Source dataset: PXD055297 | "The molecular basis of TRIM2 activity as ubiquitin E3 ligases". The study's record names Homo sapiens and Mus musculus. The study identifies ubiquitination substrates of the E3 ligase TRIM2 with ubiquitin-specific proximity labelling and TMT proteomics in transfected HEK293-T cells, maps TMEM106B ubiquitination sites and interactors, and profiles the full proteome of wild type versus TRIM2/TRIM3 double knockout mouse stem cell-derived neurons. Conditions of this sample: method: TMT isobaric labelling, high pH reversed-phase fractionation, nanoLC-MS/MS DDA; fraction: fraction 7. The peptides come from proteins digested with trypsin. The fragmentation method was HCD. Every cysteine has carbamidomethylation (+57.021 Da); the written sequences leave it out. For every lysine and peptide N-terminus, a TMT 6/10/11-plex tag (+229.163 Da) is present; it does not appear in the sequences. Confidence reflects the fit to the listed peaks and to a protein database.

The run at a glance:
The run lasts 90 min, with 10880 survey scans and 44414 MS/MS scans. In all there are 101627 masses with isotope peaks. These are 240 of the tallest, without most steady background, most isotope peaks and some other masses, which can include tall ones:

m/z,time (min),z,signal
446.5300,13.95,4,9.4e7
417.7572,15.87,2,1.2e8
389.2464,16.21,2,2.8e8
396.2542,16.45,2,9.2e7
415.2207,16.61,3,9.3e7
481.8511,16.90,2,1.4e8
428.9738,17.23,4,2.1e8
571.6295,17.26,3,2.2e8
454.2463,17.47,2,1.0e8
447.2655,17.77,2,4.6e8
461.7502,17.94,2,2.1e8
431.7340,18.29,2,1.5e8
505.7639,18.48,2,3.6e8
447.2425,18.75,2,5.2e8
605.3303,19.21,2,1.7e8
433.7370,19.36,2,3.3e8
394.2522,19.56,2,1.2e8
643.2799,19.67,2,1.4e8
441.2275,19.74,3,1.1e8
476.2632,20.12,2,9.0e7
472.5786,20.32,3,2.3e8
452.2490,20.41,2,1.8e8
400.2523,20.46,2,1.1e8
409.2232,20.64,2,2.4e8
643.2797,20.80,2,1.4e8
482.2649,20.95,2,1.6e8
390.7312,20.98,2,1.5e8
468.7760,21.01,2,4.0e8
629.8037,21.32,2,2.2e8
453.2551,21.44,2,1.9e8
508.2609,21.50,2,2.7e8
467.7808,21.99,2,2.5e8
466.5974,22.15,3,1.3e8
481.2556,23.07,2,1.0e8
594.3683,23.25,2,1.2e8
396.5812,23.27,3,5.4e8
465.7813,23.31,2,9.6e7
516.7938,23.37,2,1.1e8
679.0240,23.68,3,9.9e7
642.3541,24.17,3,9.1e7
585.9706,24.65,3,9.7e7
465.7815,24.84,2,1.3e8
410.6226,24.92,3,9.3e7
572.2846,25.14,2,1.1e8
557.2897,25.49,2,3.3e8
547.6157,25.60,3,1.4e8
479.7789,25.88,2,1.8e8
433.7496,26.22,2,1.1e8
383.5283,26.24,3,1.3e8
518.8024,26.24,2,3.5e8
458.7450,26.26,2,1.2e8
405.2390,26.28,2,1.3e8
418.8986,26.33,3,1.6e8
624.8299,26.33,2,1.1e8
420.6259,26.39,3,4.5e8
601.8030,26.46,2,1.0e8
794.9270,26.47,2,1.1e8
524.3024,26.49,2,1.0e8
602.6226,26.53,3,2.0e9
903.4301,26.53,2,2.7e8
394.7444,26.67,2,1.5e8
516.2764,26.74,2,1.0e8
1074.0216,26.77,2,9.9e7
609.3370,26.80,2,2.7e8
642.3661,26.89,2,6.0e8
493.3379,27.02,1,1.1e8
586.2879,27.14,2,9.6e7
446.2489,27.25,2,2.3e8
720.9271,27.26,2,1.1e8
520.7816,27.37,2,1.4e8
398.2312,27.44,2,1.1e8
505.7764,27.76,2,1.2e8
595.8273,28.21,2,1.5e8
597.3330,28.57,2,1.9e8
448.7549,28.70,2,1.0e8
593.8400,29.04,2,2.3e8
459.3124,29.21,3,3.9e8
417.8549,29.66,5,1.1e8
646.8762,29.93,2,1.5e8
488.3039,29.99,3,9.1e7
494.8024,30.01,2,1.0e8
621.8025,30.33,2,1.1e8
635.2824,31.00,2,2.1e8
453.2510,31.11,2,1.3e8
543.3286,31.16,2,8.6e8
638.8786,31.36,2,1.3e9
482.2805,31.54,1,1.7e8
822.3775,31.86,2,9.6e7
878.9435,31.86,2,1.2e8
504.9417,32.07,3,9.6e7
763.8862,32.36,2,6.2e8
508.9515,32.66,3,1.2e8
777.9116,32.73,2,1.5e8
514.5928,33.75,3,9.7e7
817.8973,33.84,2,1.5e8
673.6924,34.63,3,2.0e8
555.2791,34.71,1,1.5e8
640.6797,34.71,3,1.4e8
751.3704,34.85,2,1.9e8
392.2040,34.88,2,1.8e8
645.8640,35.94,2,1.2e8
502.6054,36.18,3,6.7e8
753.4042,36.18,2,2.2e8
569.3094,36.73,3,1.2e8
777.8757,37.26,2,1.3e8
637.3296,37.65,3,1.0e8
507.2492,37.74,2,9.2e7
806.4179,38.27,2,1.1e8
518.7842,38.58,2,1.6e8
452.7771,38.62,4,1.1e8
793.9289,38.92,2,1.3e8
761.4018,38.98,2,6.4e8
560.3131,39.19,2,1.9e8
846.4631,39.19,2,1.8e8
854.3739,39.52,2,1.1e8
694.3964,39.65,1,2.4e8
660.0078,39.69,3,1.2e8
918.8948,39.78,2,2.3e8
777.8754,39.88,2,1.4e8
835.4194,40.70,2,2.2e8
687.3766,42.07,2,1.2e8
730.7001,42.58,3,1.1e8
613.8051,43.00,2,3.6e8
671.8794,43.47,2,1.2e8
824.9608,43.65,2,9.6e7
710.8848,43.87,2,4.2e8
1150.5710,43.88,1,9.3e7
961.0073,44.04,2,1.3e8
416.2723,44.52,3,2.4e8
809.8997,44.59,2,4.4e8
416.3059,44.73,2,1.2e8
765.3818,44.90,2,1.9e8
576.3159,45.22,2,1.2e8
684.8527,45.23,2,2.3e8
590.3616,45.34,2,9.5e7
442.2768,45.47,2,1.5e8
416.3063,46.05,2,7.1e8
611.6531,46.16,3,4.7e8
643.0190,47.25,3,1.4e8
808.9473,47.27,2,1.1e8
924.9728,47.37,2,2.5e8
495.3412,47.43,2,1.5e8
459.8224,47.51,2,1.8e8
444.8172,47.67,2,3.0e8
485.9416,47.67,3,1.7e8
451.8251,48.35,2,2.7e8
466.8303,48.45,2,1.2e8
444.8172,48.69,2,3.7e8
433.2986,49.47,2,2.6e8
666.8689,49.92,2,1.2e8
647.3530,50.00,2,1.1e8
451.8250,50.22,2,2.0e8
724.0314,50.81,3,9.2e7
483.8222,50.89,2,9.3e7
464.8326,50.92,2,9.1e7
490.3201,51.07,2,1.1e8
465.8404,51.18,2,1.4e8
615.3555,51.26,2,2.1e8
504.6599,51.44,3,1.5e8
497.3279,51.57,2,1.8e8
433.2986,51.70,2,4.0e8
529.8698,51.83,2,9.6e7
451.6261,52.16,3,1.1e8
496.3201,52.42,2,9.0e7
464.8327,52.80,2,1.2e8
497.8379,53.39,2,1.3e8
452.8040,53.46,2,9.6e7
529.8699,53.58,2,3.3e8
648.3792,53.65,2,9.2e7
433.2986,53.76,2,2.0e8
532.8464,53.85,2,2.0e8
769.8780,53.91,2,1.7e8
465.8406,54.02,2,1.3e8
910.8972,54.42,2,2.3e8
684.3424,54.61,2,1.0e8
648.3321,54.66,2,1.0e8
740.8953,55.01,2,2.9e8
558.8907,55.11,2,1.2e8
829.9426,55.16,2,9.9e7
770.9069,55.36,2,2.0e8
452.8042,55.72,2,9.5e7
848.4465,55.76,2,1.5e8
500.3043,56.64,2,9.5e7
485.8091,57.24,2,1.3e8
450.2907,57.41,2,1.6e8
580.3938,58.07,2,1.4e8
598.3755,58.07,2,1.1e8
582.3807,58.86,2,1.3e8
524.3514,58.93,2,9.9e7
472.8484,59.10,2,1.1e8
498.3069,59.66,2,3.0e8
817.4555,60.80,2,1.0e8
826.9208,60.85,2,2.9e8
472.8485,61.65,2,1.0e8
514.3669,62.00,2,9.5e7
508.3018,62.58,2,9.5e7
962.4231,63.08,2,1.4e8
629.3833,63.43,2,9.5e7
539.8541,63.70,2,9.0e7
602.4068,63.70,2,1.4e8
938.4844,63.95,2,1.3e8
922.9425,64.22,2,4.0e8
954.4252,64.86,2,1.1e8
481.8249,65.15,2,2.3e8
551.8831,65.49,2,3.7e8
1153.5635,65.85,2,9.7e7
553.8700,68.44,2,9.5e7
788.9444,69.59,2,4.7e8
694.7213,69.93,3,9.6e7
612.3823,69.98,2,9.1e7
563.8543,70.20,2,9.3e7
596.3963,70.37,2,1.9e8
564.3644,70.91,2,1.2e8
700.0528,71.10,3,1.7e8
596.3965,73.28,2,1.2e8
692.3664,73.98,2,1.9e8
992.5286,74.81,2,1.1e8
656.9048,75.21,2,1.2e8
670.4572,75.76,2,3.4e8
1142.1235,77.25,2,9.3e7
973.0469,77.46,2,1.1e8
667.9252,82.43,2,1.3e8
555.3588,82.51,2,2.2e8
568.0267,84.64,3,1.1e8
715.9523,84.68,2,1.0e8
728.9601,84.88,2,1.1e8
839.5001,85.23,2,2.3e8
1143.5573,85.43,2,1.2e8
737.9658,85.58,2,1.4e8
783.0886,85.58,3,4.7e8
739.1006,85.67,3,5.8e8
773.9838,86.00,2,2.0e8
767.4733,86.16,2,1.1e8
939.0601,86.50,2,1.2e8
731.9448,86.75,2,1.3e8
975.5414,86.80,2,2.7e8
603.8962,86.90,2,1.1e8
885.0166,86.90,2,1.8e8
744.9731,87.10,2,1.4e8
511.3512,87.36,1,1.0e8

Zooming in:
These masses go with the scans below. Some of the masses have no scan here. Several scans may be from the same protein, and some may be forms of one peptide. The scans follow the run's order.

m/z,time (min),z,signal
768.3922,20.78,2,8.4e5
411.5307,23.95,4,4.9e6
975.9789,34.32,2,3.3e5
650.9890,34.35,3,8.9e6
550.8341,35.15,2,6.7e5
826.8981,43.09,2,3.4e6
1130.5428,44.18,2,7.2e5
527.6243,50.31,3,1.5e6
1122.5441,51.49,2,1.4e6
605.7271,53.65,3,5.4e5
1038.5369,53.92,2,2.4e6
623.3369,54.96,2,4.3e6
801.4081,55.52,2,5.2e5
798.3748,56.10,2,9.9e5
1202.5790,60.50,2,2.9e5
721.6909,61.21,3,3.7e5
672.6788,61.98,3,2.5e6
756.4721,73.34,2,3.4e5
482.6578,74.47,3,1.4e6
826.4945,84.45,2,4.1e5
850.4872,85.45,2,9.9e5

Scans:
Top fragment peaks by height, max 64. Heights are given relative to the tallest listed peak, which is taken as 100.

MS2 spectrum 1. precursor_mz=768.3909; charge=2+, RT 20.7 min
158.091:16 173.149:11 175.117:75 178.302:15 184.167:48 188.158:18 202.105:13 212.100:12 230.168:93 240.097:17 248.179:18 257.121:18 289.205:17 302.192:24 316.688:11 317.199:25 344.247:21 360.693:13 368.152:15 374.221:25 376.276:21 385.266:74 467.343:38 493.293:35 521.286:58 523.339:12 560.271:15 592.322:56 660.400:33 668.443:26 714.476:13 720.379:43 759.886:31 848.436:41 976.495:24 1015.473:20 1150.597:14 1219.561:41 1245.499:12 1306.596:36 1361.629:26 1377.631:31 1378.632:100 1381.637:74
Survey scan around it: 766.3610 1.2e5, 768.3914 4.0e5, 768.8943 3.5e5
Matched peaks: 230.168 = cleaved tag, 175.117 = y1, 521.286 = b3, 592.322 = b4, 720.379 = b5, 848.436 = b6, 1219.561 = y10, 493.293 = a3, 374.221 = b2, 317.199 = b1, 976.495 = b7, 1015.473 = y8, 289.205 = a1, 158.091 = y1-NH3, 560.271 = y4
Rank 1: SGFAQQQQQER
Match confidence: almost certain

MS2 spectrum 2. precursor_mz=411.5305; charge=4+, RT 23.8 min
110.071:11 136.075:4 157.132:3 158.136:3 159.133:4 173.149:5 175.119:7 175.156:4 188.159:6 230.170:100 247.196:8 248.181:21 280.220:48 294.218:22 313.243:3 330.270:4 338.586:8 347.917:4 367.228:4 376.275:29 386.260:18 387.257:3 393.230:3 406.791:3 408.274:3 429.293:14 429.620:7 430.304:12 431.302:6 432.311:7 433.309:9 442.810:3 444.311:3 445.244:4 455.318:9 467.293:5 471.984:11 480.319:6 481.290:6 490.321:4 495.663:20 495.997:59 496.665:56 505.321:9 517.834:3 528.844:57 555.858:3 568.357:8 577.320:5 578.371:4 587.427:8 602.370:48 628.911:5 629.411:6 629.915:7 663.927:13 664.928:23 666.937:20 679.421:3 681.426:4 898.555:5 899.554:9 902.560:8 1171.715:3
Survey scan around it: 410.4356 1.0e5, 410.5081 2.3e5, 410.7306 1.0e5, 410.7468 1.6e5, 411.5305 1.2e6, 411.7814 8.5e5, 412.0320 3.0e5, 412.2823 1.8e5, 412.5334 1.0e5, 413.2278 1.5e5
Matched peaks: none made
Rank 1: no confident match

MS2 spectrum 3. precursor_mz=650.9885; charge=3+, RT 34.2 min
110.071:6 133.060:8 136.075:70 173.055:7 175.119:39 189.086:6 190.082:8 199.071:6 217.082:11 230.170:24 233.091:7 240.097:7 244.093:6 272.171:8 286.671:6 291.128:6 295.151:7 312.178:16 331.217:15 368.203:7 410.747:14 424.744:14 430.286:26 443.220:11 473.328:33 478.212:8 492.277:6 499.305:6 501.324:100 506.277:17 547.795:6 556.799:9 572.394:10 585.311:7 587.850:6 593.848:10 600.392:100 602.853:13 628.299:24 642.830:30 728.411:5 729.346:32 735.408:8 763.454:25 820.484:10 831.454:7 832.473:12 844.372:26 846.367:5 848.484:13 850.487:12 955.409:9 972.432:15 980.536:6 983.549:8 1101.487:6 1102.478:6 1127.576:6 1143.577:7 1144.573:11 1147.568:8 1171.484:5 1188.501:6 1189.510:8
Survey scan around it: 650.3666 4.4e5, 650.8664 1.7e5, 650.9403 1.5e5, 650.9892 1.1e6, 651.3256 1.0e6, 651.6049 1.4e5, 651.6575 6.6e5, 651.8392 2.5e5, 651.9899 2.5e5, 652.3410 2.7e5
Matched peaks: 600.392 = b4, 501.324 = b3, 136.075 = Imm-Y, 175.119 = y1, 473.328 = a3, 729.346 = y6, 844.372 = y7, 430.286 = b2, 763.454 = b5, 628.299 = y5, 230.170 = cleaved tag, 312.178 = y2, 331.217 = b1, 972.432 = y8, 850.487 = b6, 832.473 = b6-H2O, 217.082 = int. SE, 443.220 = y3, 572.394 = a4, 955.409 = y8-NH3, 1189.510 = y10 isotope, 295.151 = y2-NH3, 1188.501 = y10, 189.086 = int. SE-CO, 199.071 = int. SE-H2O, 110.071 = Imm-H, 244.093 = int. QD, 1171.484 = y10-NH3
Rank 1: TVAVYSEQDTGQMHR
Match confidence: almost certain

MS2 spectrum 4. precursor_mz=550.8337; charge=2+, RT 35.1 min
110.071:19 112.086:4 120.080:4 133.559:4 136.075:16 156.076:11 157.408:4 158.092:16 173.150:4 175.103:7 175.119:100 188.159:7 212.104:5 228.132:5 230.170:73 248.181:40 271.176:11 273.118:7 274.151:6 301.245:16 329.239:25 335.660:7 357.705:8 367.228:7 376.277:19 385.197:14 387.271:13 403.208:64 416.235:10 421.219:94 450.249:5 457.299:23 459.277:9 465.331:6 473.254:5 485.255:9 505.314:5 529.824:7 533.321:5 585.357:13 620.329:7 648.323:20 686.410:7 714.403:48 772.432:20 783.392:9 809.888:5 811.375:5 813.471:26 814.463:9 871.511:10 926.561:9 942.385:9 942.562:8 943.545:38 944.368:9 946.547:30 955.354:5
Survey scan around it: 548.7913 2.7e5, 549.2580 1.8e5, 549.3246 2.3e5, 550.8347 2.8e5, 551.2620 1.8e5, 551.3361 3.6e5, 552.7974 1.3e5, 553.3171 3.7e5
Matched peaks: 175.119 = y1, 230.170 = cleaved tag, 714.403 = b4, 813.471 = b5, 329.239 = b1, 457.299 = b2, 772.432 = y6, 301.245 = a1, 158.092 = y1-NH3, 585.357 = b3, 387.271 = y3, 271.176 = y2-NH3, 926.561 = b6, 686.410 = a4, 112.086 = Imm-R-NH3
Rank 1: VQQEVLR
Match confidence: more likely than not

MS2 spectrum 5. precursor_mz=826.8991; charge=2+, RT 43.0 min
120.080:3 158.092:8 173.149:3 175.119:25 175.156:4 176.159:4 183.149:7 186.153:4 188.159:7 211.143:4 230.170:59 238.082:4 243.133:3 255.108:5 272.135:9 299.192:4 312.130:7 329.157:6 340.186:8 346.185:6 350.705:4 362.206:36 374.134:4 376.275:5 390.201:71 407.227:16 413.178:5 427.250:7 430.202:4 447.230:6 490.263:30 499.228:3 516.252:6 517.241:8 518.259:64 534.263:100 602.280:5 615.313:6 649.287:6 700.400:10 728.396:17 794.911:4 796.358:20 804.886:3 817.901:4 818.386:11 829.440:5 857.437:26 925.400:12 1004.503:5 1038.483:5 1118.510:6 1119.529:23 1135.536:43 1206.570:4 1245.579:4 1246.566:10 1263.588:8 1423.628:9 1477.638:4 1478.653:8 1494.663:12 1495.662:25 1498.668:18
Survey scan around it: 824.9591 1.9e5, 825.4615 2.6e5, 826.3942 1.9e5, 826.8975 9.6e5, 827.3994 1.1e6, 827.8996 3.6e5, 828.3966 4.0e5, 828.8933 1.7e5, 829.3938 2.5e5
Matched peaks: 534.263 = y5, 390.201 = b1, 518.259 = b2, 230.170 = cleaved tag, 1135.536 = y10, 362.206 = a1, 490.263 = a2, 857.437 = b5, 175.119 = y1, 1119.529 = b7, 796.358 = y7, 728.396 = b4, 925.400 = y8, 818.386 = precursor-NH3++, 700.400 = a4, 1246.566 = y11-NH3, 272.135 = y2-NH3, 158.092 = y1-NH3, 340.186 = int. PIE, 1263.588 = y11, 517.241 = y5-NH3, 183.149 = int. PI-CO, 447.230 = y4, 615.313 = b3, 329.157 = y3-NH3, 516.252 = y5-H2O, 346.185 = y3, 649.287 = y6, 1118.510 = y10-NH3, 602.280 = int. PIEFD, 829.440 = a5, 1004.503 = b6, 1038.483 = y9, 430.202 = y4-NH3, 1206.570 = b8, 211.143 = int. PI, 1245.579 = y11-H2O, 120.080 = Imm-F, 243.133 = int. IE
Rank 1: CQPIEFDSTGNR
Match confidence: almost certain

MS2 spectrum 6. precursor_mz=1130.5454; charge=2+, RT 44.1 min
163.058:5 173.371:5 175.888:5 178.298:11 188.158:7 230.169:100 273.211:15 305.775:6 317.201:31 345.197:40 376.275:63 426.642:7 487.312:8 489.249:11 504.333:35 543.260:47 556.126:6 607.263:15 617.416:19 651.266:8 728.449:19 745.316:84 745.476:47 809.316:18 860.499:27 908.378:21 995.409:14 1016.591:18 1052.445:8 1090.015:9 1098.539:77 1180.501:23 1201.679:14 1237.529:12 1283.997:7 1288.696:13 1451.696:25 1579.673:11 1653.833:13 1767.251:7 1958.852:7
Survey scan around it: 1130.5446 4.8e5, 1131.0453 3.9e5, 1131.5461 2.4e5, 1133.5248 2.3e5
Matched peaks: 230.169 = cleaved tag, 745.316 = b5-CH4SO, 1098.539 = precursor-CH4SO++, 376.275 = y1, 745.476 = y4, 543.260 = b3-CH4SO, 345.197 = b1, 504.333 = y2, 317.201 = a1, 860.499 = y5, 908.378 = b6-CH4SO, 728.449 = y4-NH3, 617.416 = y3, 1016.591 = y7, 809.316 = b5, 607.263 = b3, 995.409 = b7-CH4SO, 1201.679 = y9, 1653.833 = y13, 1288.696 = y10, 1579.673 = b13-CH4SO, 487.312 = y2-NH3
Rank 1: DM(ox)DSDYSGQGVDQLQK
Match confidence: almost certain

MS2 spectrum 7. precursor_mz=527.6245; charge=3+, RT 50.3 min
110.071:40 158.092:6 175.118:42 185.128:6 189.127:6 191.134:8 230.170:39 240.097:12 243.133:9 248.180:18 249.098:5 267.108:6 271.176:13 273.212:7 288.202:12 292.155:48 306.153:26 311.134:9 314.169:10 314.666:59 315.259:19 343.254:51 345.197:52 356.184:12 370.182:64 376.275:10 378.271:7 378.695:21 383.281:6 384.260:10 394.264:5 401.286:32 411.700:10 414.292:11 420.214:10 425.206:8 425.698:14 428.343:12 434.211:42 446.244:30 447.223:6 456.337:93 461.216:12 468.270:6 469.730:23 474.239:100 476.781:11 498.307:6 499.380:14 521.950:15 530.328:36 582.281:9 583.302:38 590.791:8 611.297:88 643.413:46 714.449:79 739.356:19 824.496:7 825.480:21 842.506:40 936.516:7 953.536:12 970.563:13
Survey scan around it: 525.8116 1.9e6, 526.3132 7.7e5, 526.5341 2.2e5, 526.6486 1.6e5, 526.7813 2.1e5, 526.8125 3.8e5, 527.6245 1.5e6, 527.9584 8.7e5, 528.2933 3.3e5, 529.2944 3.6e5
Matched peaks: 474.239 = b2, 611.297 = b3, 714.449 = y6, 370.182 = b4++, 345.197 = b1, 643.413 = y5, 434.211 = b5++, 175.118 = y1, 110.071 = Imm-H, 842.506 = y7, 230.170 = cleaved tag, 583.302 = a3, 530.328 = y4, 401.286 = y3, 446.244 = a2, 306.153 = b3++, 469.730 = b6++, 825.480 = y7-NH3, 739.356 = b4, 521.950 = precursor-NH3+++, 425.698 = b5-NH3++, 271.176 = y2-NH3, 970.563 = y8, 461.216 = b6-NH3++, 288.202 = y2, 953.536 = y8-NH3, 476.781 = y8-H2O++, 384.260 = y3-NH3, 314.169 = int. ALE, 582.281 = b8-NH3++, 243.133 = int. LE, 590.791 = b8++, 425.206 = b5-H2O++, 824.496 = y7-H2O, 158.092 = y1-NH3, 267.108 = int. EH, 185.128 = int. AL, 249.098 = int. EH-H2O
Rank 1: DEHQQALELLR
Match confidence: almost certain

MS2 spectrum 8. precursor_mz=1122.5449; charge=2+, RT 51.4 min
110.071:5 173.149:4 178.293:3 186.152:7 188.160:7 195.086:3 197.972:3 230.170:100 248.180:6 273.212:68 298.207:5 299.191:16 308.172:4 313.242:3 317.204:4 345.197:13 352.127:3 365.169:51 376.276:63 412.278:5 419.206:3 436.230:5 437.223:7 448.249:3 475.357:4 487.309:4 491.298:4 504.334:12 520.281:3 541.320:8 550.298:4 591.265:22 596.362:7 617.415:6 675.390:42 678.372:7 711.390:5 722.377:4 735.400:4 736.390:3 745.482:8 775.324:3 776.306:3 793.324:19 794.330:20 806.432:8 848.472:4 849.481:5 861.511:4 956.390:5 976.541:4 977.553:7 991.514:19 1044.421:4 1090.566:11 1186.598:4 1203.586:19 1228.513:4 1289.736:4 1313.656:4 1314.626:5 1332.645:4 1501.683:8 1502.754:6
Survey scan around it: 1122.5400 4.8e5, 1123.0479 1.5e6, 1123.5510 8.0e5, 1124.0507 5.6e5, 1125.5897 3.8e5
Compared with scan 6, the neutral mass is about 16.00 Da lighter. The peaks in common include that scan's b1, y1, y2, y3 and y4. Shifted by that mass: scan 6's b3 to 591.265, b5 to 793.324.
Matched peaks: 230.170 = cleaved tag, 376.276 = y1, 591.265 = b3, 794.330 = b5 isotope, 793.324 = b5, 345.197 = b1, 504.334 = y2, 745.482 = y4, 617.415 = y3, 956.390 = b6, 1228.513 = b9, 487.309 = y2-NH3, 317.204 = a1, 448.249 = a2, 775.324 = b5-H2O
Rank 1: DMDSDYSGQGVDQLQK
Match confidence: almost certain

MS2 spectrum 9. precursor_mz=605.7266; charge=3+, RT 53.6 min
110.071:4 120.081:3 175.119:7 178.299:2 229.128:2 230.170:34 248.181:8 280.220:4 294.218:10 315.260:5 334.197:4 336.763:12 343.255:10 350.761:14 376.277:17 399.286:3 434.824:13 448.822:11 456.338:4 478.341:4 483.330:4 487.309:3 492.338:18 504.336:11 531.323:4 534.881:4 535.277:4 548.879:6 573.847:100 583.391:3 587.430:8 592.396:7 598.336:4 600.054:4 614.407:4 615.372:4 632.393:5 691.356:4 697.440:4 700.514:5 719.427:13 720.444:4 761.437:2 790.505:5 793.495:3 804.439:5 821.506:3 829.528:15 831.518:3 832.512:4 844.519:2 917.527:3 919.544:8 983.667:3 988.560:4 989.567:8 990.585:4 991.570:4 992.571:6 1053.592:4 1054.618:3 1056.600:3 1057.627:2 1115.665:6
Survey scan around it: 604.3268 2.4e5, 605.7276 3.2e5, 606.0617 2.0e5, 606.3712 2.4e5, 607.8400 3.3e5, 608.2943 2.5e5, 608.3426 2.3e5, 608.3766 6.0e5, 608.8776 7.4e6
Matched peaks: 230.170 = cleaved tag, 492.338 = b5++, 376.277 = y1, 350.761 = b2++, 719.427 = y4, 504.336 = y2, 448.822 = b4++, 294.218 = b1++, 587.430 = b1, 919.544 = y6, 592.396 = b7++, 548.879 = b6++, 1115.665 = y8, 632.393 = y3, 700.514 = b2, 832.512 = y5, 600.054 = precursor-NH3+++, 615.372 = y3-NH3, 483.330 = b5-H2O++, 583.391 = b7-H2O++, 399.286 = b3++, 983.667 = b5, 487.309 = y2-NH3
Rank 1: KLPVSLSQQK
Match confidence: almost certain

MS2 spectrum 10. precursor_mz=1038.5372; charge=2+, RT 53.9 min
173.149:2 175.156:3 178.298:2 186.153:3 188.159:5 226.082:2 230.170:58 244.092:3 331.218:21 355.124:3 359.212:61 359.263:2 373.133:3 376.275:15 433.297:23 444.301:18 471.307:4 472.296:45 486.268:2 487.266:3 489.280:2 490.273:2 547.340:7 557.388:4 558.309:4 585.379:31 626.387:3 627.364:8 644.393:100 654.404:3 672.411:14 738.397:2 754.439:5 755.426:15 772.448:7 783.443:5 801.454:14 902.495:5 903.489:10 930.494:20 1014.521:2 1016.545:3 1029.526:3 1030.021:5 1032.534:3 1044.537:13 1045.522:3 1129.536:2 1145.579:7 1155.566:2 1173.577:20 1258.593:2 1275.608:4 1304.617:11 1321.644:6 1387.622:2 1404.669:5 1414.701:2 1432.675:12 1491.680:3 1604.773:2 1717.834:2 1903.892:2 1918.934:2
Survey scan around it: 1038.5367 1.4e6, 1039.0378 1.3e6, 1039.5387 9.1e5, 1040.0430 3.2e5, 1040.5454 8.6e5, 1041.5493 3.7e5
Matched peaks: 644.393 = y4, 359.212 = b1, 230.170 = cleaved tag, 472.296 = b2, 585.379 = b3, 433.297 = y2, 331.218 = a1, 1173.577 = b8, 930.494 = b6, 444.301 = a2, 376.275 = y1, 755.426 = y5-NH3, 801.454 = b5, 672.411 = b4, 1044.537 = b7, 1432.675 = b10, 1304.617 = b9, 903.489 = y6, 627.364 = y4-NH3, 1145.579 = a8, 547.340 = y3, 772.448 = y5, 1030.021 = precursor-NH3++, 1404.669 = y10, 783.443 = b5-H2O, 902.495 = a6, 557.388 = a3, 1275.608 = y9, 654.404 = b4-H2O, 1491.680 = y11, 1016.545 = a7, 1029.526 = precursor-H2O++, 355.124 = int. EEN-H2O, 244.092 = int. EN, 373.133 = int. EEN, 1032.534 = y7, 1387.622 = y10-NH3, 1604.773 = y12, 1014.521 = y7-H2O, 1155.566 = b8-H2O, 1129.536 = y8-NH3, 1258.593 = y9-NH3, 226.082 = int. EN-H2O
Rank 1: EILSEENEMQPNGK
Match confidence: almost certain

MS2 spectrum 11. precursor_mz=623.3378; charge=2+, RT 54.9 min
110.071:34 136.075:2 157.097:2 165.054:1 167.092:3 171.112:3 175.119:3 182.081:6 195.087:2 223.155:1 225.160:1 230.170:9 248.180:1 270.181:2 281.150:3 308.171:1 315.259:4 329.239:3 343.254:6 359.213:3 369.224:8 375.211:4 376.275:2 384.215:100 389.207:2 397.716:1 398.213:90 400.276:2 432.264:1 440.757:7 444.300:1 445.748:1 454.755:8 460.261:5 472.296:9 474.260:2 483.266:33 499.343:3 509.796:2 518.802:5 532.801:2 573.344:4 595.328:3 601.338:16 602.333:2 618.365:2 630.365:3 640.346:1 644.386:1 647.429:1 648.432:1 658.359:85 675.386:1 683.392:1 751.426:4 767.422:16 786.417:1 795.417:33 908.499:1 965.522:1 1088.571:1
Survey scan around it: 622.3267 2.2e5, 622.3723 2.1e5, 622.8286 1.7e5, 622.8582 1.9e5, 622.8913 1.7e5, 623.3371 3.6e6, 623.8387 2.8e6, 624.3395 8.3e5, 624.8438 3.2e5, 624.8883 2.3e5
Matched peaks: 398.213 = b5++, 658.359 = b4, 110.071 = Imm-H, 483.266 = b7++, 795.417 = b5, 767.422 = a5, 601.338 = b3, 230.170 = cleaved tag, 472.296 = b2, 454.755 = b6++, 182.081 = y1, 343.254 = b1, 315.259 = a1, 573.344 = a3, 171.112 = int. IG, 167.092 = int. GH-CO, 281.150 = y2, 630.365 = a4, 270.181 = int. IGV, 474.260 = b7-H2O++, 389.207 = b5-H2O++, 157.097 = int. GV, 532.801 = b8++, 136.075 = Imm-Y, 195.087 = int. GH, 308.171 = int. GHI, 640.346 = b4-H2O, 445.748 = b6-H2O++, 965.522 = b7, 444.300 = a2, 908.499 = b6
Rank 1: IEEGHIGVY
Match confidence: almost certain

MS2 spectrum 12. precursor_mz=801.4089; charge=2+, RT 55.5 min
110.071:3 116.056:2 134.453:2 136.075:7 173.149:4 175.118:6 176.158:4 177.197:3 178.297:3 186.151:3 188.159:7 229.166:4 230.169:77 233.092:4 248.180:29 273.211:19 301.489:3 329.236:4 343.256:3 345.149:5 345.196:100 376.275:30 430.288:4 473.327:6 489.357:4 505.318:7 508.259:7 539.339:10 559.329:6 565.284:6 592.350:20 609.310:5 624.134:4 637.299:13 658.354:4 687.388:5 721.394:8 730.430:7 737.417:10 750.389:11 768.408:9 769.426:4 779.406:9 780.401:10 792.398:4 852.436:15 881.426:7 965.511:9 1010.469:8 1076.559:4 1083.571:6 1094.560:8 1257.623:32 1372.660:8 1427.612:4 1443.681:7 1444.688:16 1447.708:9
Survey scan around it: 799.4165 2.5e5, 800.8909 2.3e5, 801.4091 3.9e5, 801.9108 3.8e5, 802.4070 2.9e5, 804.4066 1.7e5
Matched peaks: 345.196 = b1, 230.169 = cleaved tag, 1257.623 = y8, 376.275 = y1, 592.350 = y3, 852.436 = y5, 637.299 = b3, 750.389 = b4, 965.511 = y6, 1094.560 = y7, 1010.469 = b6, 721.394 = y4, 508.259 = b2, 881.426 = b5, 136.075 = Imm-Y, 505.318 = y2, 609.310 = a3, 792.398 = precursor-H2O++
Rank 1: N(deam)YELMESEK
Match confidence: almost certain

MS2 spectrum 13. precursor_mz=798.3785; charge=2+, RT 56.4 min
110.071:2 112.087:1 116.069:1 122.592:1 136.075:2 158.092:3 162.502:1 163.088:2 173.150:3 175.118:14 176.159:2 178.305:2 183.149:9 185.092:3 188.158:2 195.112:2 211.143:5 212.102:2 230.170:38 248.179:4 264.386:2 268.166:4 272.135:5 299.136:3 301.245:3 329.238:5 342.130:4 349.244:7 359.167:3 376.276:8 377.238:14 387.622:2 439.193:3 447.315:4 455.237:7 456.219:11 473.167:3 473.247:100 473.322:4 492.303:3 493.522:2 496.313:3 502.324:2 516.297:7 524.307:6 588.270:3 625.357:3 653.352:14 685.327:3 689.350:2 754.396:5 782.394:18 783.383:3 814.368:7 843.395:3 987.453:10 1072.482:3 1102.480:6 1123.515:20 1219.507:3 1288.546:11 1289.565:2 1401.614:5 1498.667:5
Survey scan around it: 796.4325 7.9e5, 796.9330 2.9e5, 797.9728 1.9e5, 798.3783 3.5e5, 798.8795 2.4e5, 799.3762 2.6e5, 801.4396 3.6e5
Matched peaks: 473.247 = y4, 230.170 = cleaved tag, 1123.515 = b7, 782.394 = b4, 653.352 = b3, 175.118 = y1, 377.238 = b1, 456.219 = y4-NH3, 455.237 = y4-H2O, 814.368 = y7, 349.244 = a1, 524.307 = b2, 754.396 = a4, 272.135 = y2-NH3, 342.130 = int. PED, 625.357 = a3, 496.313 = a2, 158.092 = y1-NH3, 359.167 = y6++, 1219.507 = y10, 185.092 = int. PS, 299.136 = int. PSN, 588.270 = y5, 112.087 = Imm-R-NH3
Rank 1: FFEEPEDPSNR
Match confidence: almost certain

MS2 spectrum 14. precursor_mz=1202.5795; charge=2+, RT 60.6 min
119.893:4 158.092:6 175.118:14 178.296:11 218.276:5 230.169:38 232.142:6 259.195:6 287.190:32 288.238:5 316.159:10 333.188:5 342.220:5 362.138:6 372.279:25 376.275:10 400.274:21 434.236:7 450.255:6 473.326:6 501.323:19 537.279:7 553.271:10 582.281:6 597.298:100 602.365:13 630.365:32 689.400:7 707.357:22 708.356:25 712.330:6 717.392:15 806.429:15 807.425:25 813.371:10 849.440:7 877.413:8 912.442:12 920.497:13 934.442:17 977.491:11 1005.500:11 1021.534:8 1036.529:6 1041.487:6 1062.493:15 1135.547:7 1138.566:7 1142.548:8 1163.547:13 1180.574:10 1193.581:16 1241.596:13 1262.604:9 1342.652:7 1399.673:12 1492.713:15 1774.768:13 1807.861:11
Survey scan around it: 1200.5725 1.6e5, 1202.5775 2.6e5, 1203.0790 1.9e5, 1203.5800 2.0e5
Matched peaks: 597.298 = y5, 230.169 = cleaved tag, 630.365 = b4, 287.190 = b1, 372.279 = a2, 400.274 = b2, 501.323 = b3, 934.442 = b7, 1193.581 = precursor-H2O++, 1492.713 = b13, 1062.493 = b9, 717.392 = b5, 175.118 = y1, 1163.547 = b10, 1241.596 = y11, 1774.768 = y17, 912.442 = y8, 1399.673 = y13, 977.491 = a8, 1807.861 = b16, 1005.500 = b8, 813.371 = y7, 316.159 = y3-NH3, 1262.604 = b11, 877.413 = b6, 1142.548 = y10, 434.236 = y4, 689.400 = a5, 1342.652 = y12, 473.326 = a3, 259.195 = a1, 712.330 = y6, 1041.487 = y9, 232.142 = y2, 158.092 = y1-NH3, 333.188 = y3
Rank 1: GLTESCGAGTVTEVTDYTTGR
Match confidence: almost certain

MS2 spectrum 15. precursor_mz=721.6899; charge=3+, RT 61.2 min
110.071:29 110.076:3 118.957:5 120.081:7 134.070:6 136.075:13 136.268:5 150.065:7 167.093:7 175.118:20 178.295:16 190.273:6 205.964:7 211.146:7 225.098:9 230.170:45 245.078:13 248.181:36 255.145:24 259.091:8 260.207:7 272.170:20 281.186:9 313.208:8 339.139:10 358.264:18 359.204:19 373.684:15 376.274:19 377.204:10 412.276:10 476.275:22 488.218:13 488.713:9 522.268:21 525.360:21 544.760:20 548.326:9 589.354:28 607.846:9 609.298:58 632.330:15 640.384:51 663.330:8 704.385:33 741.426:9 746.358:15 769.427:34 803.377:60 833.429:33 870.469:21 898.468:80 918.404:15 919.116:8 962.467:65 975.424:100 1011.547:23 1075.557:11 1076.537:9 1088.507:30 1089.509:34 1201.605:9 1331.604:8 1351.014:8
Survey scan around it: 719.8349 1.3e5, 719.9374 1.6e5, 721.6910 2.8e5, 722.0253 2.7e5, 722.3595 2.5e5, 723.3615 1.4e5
Matched peaks: 975.424 = y9, 898.468 = b6-CH4SO, 962.467 = b6, 803.377 = y7, 609.298 = y5, 640.384 = b4-CH4SO, 230.170 = cleaved tag, 1089.509 = y10 isotope, 769.427 = b5-CH4SO, 704.385 = b4, 833.429 = b5, 1088.507 = y10, 110.071 = Imm-H, 589.354 = b3, 255.145 = y2-NH3, 476.275 = b2, 522.268 = y4, 525.360 = b3-CH4SO, 175.118 = y1, 272.170 = y2, 544.760 = y10++, 359.204 = y3, 918.404 = y8, 746.358 = y6, 373.684 = y6++, 488.218 = y9++, 136.075 = Imm-Y, 245.078 = int. DE, 1075.557 = b7, 377.204 = b1, 412.276 = b2-CH4SO, 1201.605 = y11, 225.098 = int. HS, 259.091 = int. EE
Rank 1: M(ox)VIDEELLGDGHSYSPR
Match confidence: almost certain

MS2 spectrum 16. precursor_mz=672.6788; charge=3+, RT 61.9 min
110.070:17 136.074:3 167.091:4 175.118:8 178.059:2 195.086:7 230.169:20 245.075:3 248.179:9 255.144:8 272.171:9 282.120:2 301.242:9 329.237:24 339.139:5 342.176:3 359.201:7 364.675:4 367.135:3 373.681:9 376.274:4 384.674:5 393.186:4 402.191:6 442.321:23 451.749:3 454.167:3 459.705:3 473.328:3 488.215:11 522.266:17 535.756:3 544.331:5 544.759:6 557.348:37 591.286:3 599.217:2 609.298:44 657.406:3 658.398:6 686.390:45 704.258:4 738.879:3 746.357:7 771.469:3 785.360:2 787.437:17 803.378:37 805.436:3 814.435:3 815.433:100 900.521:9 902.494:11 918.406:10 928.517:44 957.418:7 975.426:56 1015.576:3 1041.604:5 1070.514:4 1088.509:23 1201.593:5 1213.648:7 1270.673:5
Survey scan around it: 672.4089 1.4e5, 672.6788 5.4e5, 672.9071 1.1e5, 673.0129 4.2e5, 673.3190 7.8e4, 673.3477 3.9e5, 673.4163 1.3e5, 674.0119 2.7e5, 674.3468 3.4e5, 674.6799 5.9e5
Compared with scan 15, this peptide measures about 147.03 Da lighter. The peaks in common include scan 15's y6++, y7, y8, y9, y9++, y10, y10++ and y11. Moved by the same mass: scan 15's b2 to 329.237 (b1 here), b3 to 442.321 (b2 here), b4 to 557.348 (b3 here), b5 to 686.390 (b4 here), b6 to 815.433 (b5 here).
Matched peaks: 815.433 = b5, 975.426 = y9, 686.390 = b4, 928.517 = b6, 609.298 = y5, 803.378 = y7, 557.348 = b3, 329.237 = b1, 1088.509 = y10, 442.321 = b2, 230.169 = cleaved tag, 787.437 = a5, 110.070 = Imm-H, 522.266 = y4, 488.215 = y9++, 918.406 = y8, 900.521 = a6, 373.681 = y6++, 301.242 = a1, 272.171 = y2, 255.144 = y2-NH3, 175.118 = y1, 359.201 = y3, 746.357 = y6, 195.086 = int. GH, 957.418 = y9-H2O, 1213.648 = b9, 402.191 = y7++, 544.759 = y10++, 658.398 = a4, 1041.604 = b7, 1201.593 = y11, 1270.673 = b10, 167.091 = int. GH-CO, 364.675 = y6-H2O++, 393.186 = y7-H2O++, 245.075 = int. DE, 535.756 = y10-H2O++, 591.286 = y5-H2O, 459.705 = y8++, 136.074 = Imm-Y, 367.135 = int. GDGH, 342.176 = y3-NH3, 738.879 = b12-H2O++, 785.360 = y7-H2O, 282.120 = int. GHS
Rank 1: VIDEELLGDGHSYSPR
Match confidence: almost certain

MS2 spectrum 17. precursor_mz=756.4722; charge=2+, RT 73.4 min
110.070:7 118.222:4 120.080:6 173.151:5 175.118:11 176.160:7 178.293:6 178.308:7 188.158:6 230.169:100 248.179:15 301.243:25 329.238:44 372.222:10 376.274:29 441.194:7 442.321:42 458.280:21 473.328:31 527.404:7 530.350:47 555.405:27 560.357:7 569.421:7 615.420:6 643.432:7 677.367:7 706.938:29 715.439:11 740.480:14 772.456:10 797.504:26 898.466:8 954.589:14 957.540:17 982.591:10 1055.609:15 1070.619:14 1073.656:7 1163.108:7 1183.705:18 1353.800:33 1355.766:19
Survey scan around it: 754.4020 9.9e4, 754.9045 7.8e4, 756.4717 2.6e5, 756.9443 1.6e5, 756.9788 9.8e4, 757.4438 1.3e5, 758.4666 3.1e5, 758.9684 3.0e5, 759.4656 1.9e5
Matched peaks: 230.169 = cleaved tag, 530.350 = y3, 329.238 = b1, 442.321 = b2, 473.328 = y2, 376.274 = y1, 555.405 = b3, 797.504 = y6, 301.243 = a1, 1183.705 = y9, 957.540 = y7, 1070.619 = y8, 740.480 = y5, 715.439 = b4, 982.591 = b7, 772.456 = b5, 643.432 = y4
Rank 1: VLLCGPIGPK
Match confidence: almost certain

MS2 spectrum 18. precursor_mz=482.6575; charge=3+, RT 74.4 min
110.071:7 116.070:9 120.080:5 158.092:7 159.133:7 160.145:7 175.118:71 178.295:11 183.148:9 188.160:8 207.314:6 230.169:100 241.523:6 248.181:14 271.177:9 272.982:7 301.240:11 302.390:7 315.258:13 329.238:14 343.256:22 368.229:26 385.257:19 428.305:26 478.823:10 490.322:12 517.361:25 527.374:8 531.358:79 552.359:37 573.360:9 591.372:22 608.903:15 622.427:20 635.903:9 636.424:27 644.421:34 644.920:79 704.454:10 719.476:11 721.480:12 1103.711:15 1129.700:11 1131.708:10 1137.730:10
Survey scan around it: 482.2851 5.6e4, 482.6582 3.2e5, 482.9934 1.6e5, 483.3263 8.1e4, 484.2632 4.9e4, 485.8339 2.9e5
Matched peaks: 230.169 = cleaved tag, 531.358 = b5++, 175.118 = y1, 552.359 = y7++, 636.424 = b7++, 368.229 = y3-NH3, 428.305 = y5++, 343.256 = b1, 591.372 = b3, 385.257 = y3, 1103.711 = y7, 315.258 = a1, 490.322 = b2, 704.454 = b4, 478.823 = y6++, 573.360 = b3-H2O, 271.177 = y2-NH3, 158.092 = y1-NH3, 120.080 = Imm-F
Rank 1: IFTLKPLR
Match confidence: almost certain

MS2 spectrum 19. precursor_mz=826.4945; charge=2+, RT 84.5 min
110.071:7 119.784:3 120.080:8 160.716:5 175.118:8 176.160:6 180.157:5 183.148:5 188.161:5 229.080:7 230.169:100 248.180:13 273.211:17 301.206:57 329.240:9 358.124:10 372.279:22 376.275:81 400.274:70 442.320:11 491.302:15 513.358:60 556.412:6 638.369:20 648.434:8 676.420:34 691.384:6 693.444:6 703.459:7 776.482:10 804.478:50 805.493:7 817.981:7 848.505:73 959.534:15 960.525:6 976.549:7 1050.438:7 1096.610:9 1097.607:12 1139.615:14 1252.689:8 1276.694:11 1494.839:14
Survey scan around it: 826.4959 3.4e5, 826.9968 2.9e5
Matched peaks: 230.169 = cleaved tag, 376.275 = y1, 848.505 = y5, 400.274 = b2, 513.358 = b3, 301.206 = b1, 804.478 = b5, 676.420 = b4, 372.279 = a2, 273.211 = a1, 959.534 = y6-NH3, 776.482 = a5, 817.981 = precursor-NH3++
Rank 1: AVLYQVLEMK
Match confidence: more likely than not

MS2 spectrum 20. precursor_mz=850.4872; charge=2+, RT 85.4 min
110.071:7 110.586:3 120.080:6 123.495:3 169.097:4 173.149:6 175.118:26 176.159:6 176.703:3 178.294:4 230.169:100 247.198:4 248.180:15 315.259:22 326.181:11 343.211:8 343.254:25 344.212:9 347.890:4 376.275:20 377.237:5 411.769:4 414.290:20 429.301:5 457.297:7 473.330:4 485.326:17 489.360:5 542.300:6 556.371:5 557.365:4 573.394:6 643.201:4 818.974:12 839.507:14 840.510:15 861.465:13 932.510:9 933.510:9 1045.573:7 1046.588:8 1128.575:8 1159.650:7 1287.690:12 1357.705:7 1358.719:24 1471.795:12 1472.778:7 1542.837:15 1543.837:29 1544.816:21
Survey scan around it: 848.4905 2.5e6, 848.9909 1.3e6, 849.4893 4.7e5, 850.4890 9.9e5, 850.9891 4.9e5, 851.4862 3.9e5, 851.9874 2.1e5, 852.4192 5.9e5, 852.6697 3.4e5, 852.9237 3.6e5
Matched peaks: 230.169 = cleaved tag, 175.118 = y1, 343.254 = b1, 315.259 = a1, 414.290 = b2, 485.326 = b3, 840.510 = y8 isotope, 839.507 = y8, 861.465 = b6, 326.181 = y3-NH3, 933.510 = b7 isotope, 932.510 = b7, 343.211 = y3, 1357.705 = y13, 1045.573 = b8, 542.300 = y5, 556.371 = b4
Rank 1: LAAAW(kyn)DALIAQPAR
Match confidence: highly likely

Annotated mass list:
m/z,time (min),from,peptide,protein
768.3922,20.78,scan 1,SGFAQQQQQER,Pcnt
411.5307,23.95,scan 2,not assigned,-
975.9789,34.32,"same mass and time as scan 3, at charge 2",TVAVYSEQDTGQMHR,Pc
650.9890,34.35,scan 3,TVAVYSEQDTGQMHR,Pc
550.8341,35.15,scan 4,VQQEVLR (uncertain),"Pcnt, if the peptide is right"
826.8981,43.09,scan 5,CQPIEFDSTGNR,Itgav
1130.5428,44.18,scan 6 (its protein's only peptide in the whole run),DM(ox)DSDYSGQGVDQLQK,Tyms (rests on one peptide)
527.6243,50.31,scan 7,DEHQQALELLR,Pcnt
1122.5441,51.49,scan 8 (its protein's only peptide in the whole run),DMDSDYSGQGVDQLQK,Tyms (rests on one peptide)
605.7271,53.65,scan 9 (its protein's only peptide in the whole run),KLPVSLSQQK,Pex16 (rests on one peptide)
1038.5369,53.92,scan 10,EILSEENEMQPNGK,Acsl4
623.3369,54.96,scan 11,IEEGHIGVY,Erlin2
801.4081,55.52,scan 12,N(deam)YELMESEK,Erlin2
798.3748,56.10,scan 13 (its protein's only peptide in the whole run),FFEEPEDPSNR,Ppp2r2b (rests on one peptide)
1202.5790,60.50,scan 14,GLTESCGAGTVTEVTDYTTGR,Acsl4
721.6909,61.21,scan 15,M(ox)VIDEELLGDGHSYSPR,Psmb4
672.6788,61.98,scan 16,VIDEELLGDGHSYSPR,Psmb4
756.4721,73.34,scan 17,VLLCGPIGPK,Adpgk
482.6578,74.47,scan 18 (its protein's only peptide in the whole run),IFTLKPLR,Seh1l (rests on one peptide)
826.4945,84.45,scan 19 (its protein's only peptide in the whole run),AVLYQVLEMK (uncertain),"TTMP, if the peptide is right (rests on one peptide)"
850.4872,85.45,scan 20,LAAAW(kyn)DALIAQPAR,Adpgk

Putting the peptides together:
- Scans 1 and 7: 2 peptides of Pericentrin (Pcnt, P48725). These scans cover residues 379-389 and 735-745 of its 2898 residues. Scan 4 may belong here too.
- Scans 10 and 14: 2 peptides of Long-chain-fatty-acid--CoA ligase 4 (Acsl4, Q9QUJ7). These scans cover residues 100-113 and 467-487 of its 711 residues.
- Scans 11 and 12: 2 peptides of Erlin-2 (Erlin2, Q8BFZ9). These scans cover residues 26-34 and 182-190 of its 340 residues.
- Scans 15 and 16: 2 peptides of Proteasome subunit beta type-4 (Psmb4, P99026). These scans cover residues 115-131 of its 264 residues.
- Scans 17 and 20: 2 peptides of ADP-dependent glucokinase (Adpgk, Q8VDL4). These scans cover residues 57-70 and 175-184 of its 496 residues.